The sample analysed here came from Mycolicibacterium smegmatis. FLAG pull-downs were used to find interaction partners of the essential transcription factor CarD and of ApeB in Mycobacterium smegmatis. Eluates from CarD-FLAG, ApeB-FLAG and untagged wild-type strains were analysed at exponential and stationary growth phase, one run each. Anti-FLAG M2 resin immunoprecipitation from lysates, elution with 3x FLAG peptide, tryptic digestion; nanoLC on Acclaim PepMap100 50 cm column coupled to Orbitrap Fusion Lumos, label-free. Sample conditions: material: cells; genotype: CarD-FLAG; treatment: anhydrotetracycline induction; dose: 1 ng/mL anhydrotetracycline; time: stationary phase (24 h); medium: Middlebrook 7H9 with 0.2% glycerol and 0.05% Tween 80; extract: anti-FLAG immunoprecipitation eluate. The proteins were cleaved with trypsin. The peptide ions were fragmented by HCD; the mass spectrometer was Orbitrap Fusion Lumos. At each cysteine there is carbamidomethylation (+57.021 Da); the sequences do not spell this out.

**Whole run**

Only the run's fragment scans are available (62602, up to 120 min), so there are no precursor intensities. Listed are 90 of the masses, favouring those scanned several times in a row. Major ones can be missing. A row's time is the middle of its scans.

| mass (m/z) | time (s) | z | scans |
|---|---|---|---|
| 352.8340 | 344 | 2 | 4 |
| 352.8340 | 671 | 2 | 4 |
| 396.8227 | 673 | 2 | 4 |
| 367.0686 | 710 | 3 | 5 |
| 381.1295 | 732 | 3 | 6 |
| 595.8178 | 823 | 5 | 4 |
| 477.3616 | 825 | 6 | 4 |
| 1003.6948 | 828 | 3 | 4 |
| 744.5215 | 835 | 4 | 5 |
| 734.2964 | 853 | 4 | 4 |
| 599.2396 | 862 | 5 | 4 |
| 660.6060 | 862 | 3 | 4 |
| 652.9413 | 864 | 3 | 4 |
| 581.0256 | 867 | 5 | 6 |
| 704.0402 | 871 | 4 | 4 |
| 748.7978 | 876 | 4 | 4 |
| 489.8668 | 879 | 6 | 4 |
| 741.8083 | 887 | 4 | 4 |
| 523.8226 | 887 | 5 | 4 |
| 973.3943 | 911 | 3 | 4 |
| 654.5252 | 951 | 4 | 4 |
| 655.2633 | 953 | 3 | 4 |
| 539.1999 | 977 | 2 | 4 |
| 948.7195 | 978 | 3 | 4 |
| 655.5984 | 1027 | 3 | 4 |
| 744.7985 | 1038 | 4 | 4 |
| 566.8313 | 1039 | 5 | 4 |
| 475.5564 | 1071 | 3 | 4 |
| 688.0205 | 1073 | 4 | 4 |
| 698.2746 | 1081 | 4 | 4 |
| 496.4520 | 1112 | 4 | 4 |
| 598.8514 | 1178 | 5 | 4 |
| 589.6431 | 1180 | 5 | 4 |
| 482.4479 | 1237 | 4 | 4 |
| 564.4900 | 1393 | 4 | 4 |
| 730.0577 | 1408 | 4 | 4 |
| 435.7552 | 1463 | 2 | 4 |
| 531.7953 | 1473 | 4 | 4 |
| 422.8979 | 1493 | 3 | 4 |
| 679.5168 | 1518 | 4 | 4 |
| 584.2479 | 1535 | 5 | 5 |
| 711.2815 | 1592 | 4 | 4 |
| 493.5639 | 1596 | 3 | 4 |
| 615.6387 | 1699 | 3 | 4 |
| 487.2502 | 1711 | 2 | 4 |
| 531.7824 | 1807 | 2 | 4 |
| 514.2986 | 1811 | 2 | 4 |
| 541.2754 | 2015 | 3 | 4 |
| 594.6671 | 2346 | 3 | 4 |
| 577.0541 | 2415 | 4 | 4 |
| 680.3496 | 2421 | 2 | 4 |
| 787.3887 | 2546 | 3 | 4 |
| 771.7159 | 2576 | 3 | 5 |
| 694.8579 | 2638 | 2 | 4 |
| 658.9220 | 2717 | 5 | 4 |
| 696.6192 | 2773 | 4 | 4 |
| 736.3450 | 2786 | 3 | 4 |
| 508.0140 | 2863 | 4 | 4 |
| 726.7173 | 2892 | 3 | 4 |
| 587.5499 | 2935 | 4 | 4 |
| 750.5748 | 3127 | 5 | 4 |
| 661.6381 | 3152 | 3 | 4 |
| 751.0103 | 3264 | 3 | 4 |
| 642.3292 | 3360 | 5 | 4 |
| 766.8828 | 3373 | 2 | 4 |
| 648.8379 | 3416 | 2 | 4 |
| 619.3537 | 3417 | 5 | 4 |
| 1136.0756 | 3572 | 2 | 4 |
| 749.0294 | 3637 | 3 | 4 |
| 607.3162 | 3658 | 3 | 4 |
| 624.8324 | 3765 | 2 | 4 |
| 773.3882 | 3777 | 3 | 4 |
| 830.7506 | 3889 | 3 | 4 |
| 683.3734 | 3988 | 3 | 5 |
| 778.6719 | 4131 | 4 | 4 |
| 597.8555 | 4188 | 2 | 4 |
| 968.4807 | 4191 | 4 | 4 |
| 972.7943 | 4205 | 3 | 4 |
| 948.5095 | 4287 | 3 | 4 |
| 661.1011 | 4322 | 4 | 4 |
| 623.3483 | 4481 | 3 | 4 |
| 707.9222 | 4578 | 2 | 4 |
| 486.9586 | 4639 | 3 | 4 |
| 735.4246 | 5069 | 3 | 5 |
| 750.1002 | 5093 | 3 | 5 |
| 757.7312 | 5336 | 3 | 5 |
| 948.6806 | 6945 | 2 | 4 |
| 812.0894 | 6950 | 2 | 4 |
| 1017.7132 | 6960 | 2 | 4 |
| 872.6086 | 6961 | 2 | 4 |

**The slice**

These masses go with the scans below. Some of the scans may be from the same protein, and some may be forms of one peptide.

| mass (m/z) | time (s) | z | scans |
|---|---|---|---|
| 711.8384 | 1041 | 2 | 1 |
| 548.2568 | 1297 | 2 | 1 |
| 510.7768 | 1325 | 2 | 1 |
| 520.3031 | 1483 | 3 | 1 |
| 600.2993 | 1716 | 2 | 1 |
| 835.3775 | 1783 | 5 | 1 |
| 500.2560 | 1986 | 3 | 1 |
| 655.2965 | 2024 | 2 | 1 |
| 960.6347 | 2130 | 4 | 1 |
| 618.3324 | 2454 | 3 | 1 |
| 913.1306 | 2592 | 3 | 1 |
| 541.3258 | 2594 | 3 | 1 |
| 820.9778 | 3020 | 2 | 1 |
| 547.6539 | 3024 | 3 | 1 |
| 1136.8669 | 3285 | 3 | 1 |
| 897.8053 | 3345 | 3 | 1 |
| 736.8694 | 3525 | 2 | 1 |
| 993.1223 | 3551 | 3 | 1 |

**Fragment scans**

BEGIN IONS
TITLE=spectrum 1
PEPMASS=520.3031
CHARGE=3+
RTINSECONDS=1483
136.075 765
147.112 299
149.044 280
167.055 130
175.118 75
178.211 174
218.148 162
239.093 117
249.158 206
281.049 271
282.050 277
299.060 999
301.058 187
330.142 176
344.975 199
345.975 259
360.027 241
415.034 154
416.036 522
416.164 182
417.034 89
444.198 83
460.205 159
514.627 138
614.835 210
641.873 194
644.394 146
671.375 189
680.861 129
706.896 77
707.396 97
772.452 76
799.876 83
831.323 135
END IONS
Assignment: YLRKPEQLAELAK (99%)
From: von Willebrand factor, type A (MSMEI_3556, I7GBT4)
Peak assignments: 147.112: y1+ | 218.148: y2+ | 644.394: y6+ | 772.452: y7+ | 641.873: y11++ | 614.835: b10++ | 671.375: b11++ | 706.896: b12++ | 249.158: a2+ | 514.627: precursor-NH3+++ | 136.075: immonium Y | 707.396: b12++ iso1

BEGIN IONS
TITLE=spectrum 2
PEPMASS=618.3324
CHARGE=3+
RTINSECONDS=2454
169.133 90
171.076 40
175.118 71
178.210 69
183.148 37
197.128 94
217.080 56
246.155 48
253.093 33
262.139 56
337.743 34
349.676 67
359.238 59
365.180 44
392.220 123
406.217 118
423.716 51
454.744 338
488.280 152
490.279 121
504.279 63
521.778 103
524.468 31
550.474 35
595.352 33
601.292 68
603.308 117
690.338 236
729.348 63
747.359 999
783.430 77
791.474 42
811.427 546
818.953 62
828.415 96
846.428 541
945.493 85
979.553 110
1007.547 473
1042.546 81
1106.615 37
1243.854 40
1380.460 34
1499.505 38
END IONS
Assignment: TDDLRPIPVVGSDELAR (99%)
From: Signal transduction histidine-protein kinase/phosphatase MprB (mprB, A0R3I7)
Peak assignments: 175.118: y1+ | 246.155: y2+ | 359.238: y3+ | 488.280: y4+ | 603.308: y5+ | 690.338: y6+ | 747.359: y7+ | 846.428: y8+ | 423.716: y8++ | 945.493: y9+ | 1042.546: y10+ | 521.778: y10++ | 818.953: y15++ | 217.080: b2+ | 601.292: b5+ | 349.676: b6++ | 811.427: b7+ | 406.217: b7++ | 454.744: b8++ | 1007.547: b9+ | 504.279: b9++ | 1106.615: b10+ | 729.348: y7-H2O+ | 365.180: y7-H2O++ | 828.415: y8-H2O+ | 783.430: a7+ | 979.553: a9+ | 169.133: int PV-CO | 197.128: int PV

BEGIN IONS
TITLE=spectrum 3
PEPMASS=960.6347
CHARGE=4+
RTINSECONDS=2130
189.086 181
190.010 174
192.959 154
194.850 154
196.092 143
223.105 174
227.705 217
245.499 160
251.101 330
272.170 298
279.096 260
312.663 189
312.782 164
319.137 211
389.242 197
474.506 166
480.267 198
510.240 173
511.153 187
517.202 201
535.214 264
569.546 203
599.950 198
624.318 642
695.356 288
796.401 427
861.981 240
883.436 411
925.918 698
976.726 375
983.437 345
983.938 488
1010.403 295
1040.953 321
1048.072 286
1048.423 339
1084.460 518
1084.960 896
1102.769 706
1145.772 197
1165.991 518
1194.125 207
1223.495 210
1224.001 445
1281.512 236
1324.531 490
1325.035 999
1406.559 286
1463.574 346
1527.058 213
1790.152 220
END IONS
Assignment: GGFGSEYDTDYSDDYSDDSPRDEYGYSTASGHAPR (99%)
From: von Willebrand factor, type A (MSMEI_3556, I7GBT4)
Peak assignments: 272.170: y2+ | 480.267: y4+ | 624.318: y6+ | 312.663: y6++ | 695.356: y7+ | 796.401: y8+ | 883.436: y9+ | 925.918: y17++ | 983.437: y18++ | 1040.953: y19++ | 1084.460: y20++ | 1165.991: y21++ | 1223.495: y22++ | 1324.531: y24++ | 1463.574: y26++ | 1048.072: y28+++ | 319.137: b4+ | 535.214: b6+ | 517.202: b6-H2O+ | 189.086: int ST | 223.105: int YS-CO | 251.101: int YS | 279.096: int YD | 983.938: y18++ iso1 | 1084.960: y20++ iso1 | 1224.001: y22++ iso1 | 1325.035: y24++ iso1

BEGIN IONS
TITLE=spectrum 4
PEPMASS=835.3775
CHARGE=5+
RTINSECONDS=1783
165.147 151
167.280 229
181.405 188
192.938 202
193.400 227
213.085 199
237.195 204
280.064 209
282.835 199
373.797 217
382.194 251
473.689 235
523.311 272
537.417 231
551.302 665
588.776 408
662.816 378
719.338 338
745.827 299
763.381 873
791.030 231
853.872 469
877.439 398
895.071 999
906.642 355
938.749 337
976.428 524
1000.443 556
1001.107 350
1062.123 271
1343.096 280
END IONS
Assignment: GRHSIPDPEDAADEPESGYRQGADGQGGPPDHPTEVFER (60%)
From: von Willebrand factor, type A (MSMEI_3556, I7GBT4), if the peptide is right
Peak assignments: 877.439: y7+ | 719.338: y13++ | 895.071: y25+++ | 976.428: y27+++ | 1062.123: y30+++ | 551.302: b5+ | 763.381: b7+ | 382.194: b7++ | 745.827: b14++ | 523.311: a5+ | 213.085: int PD

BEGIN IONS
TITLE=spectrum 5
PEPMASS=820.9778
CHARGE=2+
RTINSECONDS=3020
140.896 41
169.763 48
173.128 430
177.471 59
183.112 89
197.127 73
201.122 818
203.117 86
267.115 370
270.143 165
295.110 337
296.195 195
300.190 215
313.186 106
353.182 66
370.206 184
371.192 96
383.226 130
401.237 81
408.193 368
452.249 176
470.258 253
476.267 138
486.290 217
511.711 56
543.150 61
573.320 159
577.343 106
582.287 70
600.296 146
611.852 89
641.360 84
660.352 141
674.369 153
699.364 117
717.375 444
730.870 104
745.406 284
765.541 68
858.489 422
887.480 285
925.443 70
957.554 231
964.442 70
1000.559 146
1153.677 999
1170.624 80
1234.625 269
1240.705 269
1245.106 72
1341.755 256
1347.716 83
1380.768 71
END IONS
Assignment: SLVTSPVVLATSPELK (99%)
From: von Willebrand factor, type A (MSMEI_3556, I7GBT4)
Peak assignments: 486.290: y4+ | 573.320: y5+ | 674.369: y6+ | 745.406: y7+ | 858.489: y8+ | 957.554: y9+ | 1153.677: y11+ | 577.343: y11++ | 1240.705: y12+ | 1341.755: y13+ | 201.122: b2+ | 300.190: b3+ | 401.237: b4+ | 611.852: y12-H2O++ | 183.112: b2-H2O+ | 383.226: b4-H2O+ | 470.258: b5-H2O+ | 173.128: a2+ | 197.127: int PV | 296.195: int PVV
Probable second peptide in the scan: M[+15.9949]FLSM[+15.9949]LGIGPSKTEV/2 at m/z 821.41, with 295.110: b2+ | 408.193: b3+ | 476.267: y4+ | 660.352: y6+ | 717.375: y7+ | 887.480: y9+ | 925.443: b8+ | 1000.559: y10+ | 1234.625: y12+ | 1347.716: y13+

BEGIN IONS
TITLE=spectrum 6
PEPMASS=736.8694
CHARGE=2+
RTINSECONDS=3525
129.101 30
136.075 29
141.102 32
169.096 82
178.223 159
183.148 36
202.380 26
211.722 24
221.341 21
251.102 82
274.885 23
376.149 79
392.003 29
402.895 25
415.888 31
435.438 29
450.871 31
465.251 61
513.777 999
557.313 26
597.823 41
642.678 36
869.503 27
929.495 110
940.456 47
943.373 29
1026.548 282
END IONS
Assignment: DYPAPPGAFWVPR (90%)
From: Phospholipid/glycerol acyltransferase (MSMEI_6240, I7GFR2)
Peak assignments: 557.313: y4+ | 929.495: y8+ | 465.251: y8++ | 1026.548: y9+ | 513.777: y9++ | 597.823: y11++ | 376.149: b3+ | 251.102: a2+ | 141.102: int PA-CO | 169.096: int PA | 136.075: immonium Y

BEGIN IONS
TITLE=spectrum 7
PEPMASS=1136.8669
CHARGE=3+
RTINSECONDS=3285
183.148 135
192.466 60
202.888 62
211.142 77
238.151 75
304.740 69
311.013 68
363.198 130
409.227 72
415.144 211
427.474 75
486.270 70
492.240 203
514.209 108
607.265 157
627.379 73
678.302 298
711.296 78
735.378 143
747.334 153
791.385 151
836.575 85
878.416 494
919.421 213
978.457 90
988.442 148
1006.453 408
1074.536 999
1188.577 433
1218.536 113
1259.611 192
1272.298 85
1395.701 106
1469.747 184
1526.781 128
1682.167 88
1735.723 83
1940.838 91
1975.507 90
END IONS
Assignment: AGFRAEDATSPDSDVTDFGPIANPVSIADESTR (99%)
From: von Willebrand factor, type A (MSMEI_3556, I7GBT4)
Peak assignments: 363.198: y3+ | 492.240: y4+ | 607.265: y5+ | 678.302: y6+ | 791.385: y7+ | 878.416: y8+ | 1074.536: y10+ | 1188.577: y11+ | 1259.611: y12+ | 1469.747: y14+ | 735.378: y14++ | 1526.781: y15+ | 747.334: b7+ | 919.421: b9+ | 1006.453: b10+ | 1218.536: b12+ | 1735.723: b17+ | 988.442: b10-H2O+ | 978.457: a10+ | 183.148: int PI-CO | 211.142: int PI | 415.144: int PDSD | 514.209: int PDSDV

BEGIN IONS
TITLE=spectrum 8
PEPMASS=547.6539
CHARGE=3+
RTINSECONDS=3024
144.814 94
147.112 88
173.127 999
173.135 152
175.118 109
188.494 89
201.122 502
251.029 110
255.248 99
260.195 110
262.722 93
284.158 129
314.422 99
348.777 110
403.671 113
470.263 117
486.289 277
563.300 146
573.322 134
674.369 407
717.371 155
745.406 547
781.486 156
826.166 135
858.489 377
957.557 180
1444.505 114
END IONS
The same neutral mass as scan 5, in a different charge state and at about the same time. Recurring here: that scan's b2+, y4+, y5+, y6+, y7+, y8+ and y9+.
Assignment: SLVTSPVVLATSPELK (99%)
From: von Willebrand factor, type A (MSMEI_3556, I7GBT4)
Peak assignments: 147.112: y1+ | 260.195: y2+ | 486.289: y4+ | 573.322: y5+ | 674.369: y6+ | 745.406: y7+ | 858.489: y8+ | 957.557: y9+ | 201.122: b2+ | 470.263: b5-H2O+ | 173.127: a2+ | 284.158: int SPV

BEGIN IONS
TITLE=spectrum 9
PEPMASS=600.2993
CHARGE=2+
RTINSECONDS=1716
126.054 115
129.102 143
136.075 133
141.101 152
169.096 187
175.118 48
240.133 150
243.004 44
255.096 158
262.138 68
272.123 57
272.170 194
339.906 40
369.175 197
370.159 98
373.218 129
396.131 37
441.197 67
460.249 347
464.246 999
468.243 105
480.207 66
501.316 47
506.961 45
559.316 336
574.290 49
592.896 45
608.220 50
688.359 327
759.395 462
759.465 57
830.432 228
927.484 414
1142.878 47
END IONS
Assignment: [+42.0106]-TEPAAEVSTPR (99%)
From: Pks14 protein (MSMEG_4900, A0R1W6)
Peak assignments: 175.118: y1+ | 272.170: y2+ | 373.218: y3+ | 460.249: y4+ | 559.316: y5+ | 688.359: y6+ | 759.395: y7+ | 830.432: y8+ | 927.484: y9+ | 464.246: y9++ | 370.159: b3+ | 441.197: b4+ | 255.096: b2-H2O+ | 141.101: int PA-CO | 169.096: int PA | 240.133: int PAA | 272.123: int AAE | 369.175: int EPAA | 468.243: int PAAEV

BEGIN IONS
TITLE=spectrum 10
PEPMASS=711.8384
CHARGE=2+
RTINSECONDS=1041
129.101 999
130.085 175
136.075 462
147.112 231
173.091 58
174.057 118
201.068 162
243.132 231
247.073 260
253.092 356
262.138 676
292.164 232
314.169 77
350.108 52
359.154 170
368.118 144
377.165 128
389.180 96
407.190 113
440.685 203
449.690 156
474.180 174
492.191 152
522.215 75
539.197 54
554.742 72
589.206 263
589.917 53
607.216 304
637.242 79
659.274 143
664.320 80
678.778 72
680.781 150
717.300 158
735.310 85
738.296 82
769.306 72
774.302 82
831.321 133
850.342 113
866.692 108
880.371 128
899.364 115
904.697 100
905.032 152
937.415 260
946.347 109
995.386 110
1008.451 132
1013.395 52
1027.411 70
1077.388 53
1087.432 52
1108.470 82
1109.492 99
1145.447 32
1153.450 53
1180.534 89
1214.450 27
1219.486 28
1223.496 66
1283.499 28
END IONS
Assignment: LEATAGSETVSDSR (90%)
From: von Willebrand factor, type A (MSMEI_3556, I7GBT4)
Peak assignments: 664.320: y6+ | 937.415: y9+ | 1008.451: y10+ | 1109.492: y11+ | 1180.534: y12+ | 243.132: b2+ | 314.169: b3+

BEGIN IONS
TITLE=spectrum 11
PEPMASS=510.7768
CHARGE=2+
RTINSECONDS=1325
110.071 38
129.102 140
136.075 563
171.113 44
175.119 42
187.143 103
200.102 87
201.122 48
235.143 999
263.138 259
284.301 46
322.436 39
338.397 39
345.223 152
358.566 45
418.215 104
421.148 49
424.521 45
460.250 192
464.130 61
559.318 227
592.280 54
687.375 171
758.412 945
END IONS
Assignment: YVAQVDVAR (99%)
From: Small ribosomal subunit protein uS15 (rpsO, A0QVQ3)
Peak assignments: 175.119: y1+ | 345.223: y3+ | 460.250: y4+ | 559.318: y5+ | 687.375: y6+ | 758.412: y7+ | 263.138: b2+ | 235.143: a2+ | 171.113: int VA | 200.102: int AQ | 136.075: immonium Y

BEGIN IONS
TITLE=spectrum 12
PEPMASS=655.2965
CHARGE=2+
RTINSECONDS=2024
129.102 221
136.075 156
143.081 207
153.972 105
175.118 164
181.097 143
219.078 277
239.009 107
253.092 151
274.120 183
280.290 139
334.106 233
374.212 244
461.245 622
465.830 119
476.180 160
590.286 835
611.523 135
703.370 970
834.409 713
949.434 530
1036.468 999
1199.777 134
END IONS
Assignment: AAMSDMLESAQR (99%)
From: Phospholipid/glycerol acyltransferase (MSMEI_6240, I7GFR2)
Peak assignments: 175.118: y1+ | 374.212: y3+ | 461.245: y4+ | 590.286: y5+ | 703.370: y6+ | 834.409: y7+ | 949.434: y8+ | 1036.468: y9+ | 143.081: b2+ | 274.120: b3+ | 476.180: b5+ | 219.078: int MS | 334.106: int MSD

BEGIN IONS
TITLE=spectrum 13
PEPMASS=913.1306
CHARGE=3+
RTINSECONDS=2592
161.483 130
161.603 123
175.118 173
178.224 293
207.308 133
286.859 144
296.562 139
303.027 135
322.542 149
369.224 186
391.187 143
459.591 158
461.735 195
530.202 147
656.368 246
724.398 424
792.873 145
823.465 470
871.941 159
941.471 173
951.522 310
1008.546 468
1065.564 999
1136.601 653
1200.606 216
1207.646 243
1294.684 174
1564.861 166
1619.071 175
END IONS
Assignment: ARSEVLNSTLEDQSAAGGGAVSFTTLR (90%)
From: von Willebrand factor, type A (MSMEI_3556, I7GBT4)
Peak assignments: 175.118: y1+ | 724.398: y6+ | 823.465: y7+ | 951.522: y9+ | 1008.546: y10+ | 1065.564: y11+ | 1136.601: y12+ | 1207.646: y13+ | 1294.684: y14+ | 656.368: b6+ | 1200.606: b11+ | 941.471: b9-NH3+ | 792.873: b15-NH3++

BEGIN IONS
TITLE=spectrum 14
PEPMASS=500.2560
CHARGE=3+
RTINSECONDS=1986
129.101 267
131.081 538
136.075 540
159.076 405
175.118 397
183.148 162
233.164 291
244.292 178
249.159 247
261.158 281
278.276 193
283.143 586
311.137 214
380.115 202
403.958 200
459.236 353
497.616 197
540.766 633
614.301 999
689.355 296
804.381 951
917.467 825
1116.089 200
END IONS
Assignment: SAIFYLDEEQKR (99%)
From: Peptide methionine sulfoxide reductase MsrA (msrA, A0R6A2)
Peak assignments: 175.118: y1+ | 689.355: y5+ | 804.381: y6+ | 917.467: y7+ | 459.236: y7++ | 540.766: y8++ | 614.301: y9++ | 159.076: b2+ | 131.081: a2+ | 233.164: int IF-CO | 261.158: int IF | 283.143: int FY-CO | 311.137: int FY | 136.075: immonium Y

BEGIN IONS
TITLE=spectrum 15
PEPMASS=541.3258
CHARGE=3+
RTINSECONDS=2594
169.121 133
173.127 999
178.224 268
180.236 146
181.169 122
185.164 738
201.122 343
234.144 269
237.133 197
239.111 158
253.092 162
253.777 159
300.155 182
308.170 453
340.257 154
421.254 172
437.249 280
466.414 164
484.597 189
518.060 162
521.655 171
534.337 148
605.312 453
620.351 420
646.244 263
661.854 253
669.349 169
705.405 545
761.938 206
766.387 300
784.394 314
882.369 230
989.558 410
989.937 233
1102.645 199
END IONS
Assignment: VLAVHLANGSSLLISK (90%)
From: Signal transduction histidine-protein kinase/phosphatase MprB (mprB, A0R3I7)
Peak assignments: 234.144: y2+ | 989.558: y10+ | 1102.645: y11+ | 620.351: y12++ | 705.405: y14++ | 761.938: y15++ | 185.164: a2+ | 308.170: int AVH | 340.257: int LLI | 421.254: int LAVH

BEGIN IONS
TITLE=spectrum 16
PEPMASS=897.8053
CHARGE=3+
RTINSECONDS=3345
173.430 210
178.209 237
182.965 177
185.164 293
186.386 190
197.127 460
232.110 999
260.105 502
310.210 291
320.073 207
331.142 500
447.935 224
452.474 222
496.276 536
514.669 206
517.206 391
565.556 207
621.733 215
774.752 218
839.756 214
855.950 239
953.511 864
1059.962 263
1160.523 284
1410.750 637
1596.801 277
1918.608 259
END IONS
Assignment: CVAGEIGVPVIADPTISTHIESLANK (60%)
From: von Willebrand factor, type A (MSMEI_3556, I7GBT4), if the peptide is right
Peak assignments: 1410.750: y13+ | 1596.801: y15+ | 953.511: y18++ | 260.105: b2+ | 331.142: b3+ | 517.206: b5+ | 232.110: a2+ | 197.127: int VP | 310.210: int PVI | 496.276: int PVIAD

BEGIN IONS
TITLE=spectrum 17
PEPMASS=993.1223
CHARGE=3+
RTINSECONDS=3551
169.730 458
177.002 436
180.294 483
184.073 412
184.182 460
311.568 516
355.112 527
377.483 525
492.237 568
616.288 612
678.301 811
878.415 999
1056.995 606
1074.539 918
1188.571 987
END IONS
Against scan 7, the neutral mass is about 431.23 Da lighter. Recurring here: that scan's y4+, y6+, y8+, y10+ and y11+.
Assignment: AEDATSPDSDVTDFGPIANPVSIADESTR (60%)
From: von Willebrand factor, type A (MSMEI_3556, I7GBT4), if the peptide is right
Peak assignments: 492.237: y4+ | 678.301: y6+ | 878.415: y8+ | 1074.539: y10+ | 1188.571: y11+

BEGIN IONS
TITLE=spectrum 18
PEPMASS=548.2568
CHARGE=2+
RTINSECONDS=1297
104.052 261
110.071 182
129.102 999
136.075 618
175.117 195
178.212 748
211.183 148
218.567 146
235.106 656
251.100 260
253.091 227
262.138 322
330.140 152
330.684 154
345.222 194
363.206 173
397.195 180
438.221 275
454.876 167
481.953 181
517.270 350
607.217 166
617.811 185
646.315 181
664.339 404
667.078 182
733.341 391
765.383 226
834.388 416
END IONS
Assignment: SDQTFGDAVR (99%)
From: Xylose transport system permease protein XylH (MSMEG_6018, A0R504)
Peak assignments: 175.117: y1+ | 345.222: y3+ | 517.270: y5+ | 664.339: y6+ | 765.383: y7+ | 438.221: y8-H2O++

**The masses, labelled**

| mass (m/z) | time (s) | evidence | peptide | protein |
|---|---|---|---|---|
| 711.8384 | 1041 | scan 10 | LEATAGSETVSDSR | von Willebrand factor, type A (I7GBT4) |
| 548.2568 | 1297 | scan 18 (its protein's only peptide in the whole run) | SDQTFGDAVR | Xylose transport system permease protein XylH (A0R504) (rests on one peptide) |
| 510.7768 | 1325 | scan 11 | YVAQVDVAR | rpsO |
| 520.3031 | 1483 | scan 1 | YLRKPEQLAELAK | von Willebrand factor, type A (I7GBT4) |
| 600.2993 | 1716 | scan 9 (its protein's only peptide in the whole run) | [+42.0106]-TEPAAEVSTPR | Pks14 protein (A0R1W6) (rests on one peptide) |
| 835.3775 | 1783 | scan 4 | GRHSIPDPEDAADEPESGYRQGADGQGGPPDHPTEVFER (uncertain) | von Willebrand factor, type A (I7GBT4), if the peptide is right |
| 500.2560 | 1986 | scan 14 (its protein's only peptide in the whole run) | SAIFYLDEEQKR | msrA (rests on one peptide) |
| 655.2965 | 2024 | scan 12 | AAMSDMLESAQR | Phospholipid/glycerol acyltransferase (I7GFR2) |
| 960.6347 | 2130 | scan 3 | GGFGSEYDTDYSDDYSDDSPRDEYGYSTASGHAPR | von Willebrand factor, type A (I7GBT4) |
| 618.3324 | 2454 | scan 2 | TDDLRPIPVVGSDELAR | mprB |
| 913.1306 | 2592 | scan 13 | ARSEVLNSTLEDQSAAGGGAVSFTTLR | von Willebrand factor, type A (I7GBT4) |
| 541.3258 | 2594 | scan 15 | VLAVHLANGSSLLISK | mprB |
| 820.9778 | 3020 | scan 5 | SLVTSPVVLATSPELK | von Willebrand factor, type A (I7GBT4) |
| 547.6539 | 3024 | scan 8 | SLVTSPVVLATSPELK | von Willebrand factor, type A (I7GBT4) |
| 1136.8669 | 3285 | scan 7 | AGFRAEDATSPDSDVTDFGPIANPVSIADESTR | von Willebrand factor, type A (I7GBT4) |
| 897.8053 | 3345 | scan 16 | CVAGEIGVPVIADPTISTHIESLANK (uncertain) | von Willebrand factor, type A (I7GBT4), if the peptide is right |
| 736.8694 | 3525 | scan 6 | DYPAPPGAFWVPR | Phospholipid/glycerol acyltransferase (I7GFR2) |
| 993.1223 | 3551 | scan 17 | AEDATSPDSDVTDFGPIANPVSIADESTR (uncertain) | von Willebrand factor, type A (I7GBT4), if the peptide is right |

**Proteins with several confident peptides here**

- Scans 1, 3, 5, 7, 8, 10 and 13: 6 peptides of von Willebrand factor, type A (MSMEI_3556, I7GBT4). These scans cover residues 108-142, 319-348, 513-558 and 639-665 of its 762 residues. Scans 4, 16 and 17 may belong here too.
- Scans 2 and 15: 2 peptides of Signal transduction histidine-protein kinase/phosphatase MprB (mprB, A0R3I7). These scans cover residues 136-151 and 206-222 of its 492 residues.
- Scans 6 and 12: 2 peptides of Phospholipid/glycerol acyltransferase (MSMEI_6240, I7GFR2). These scans cover residues 193-217 of its 253 residues.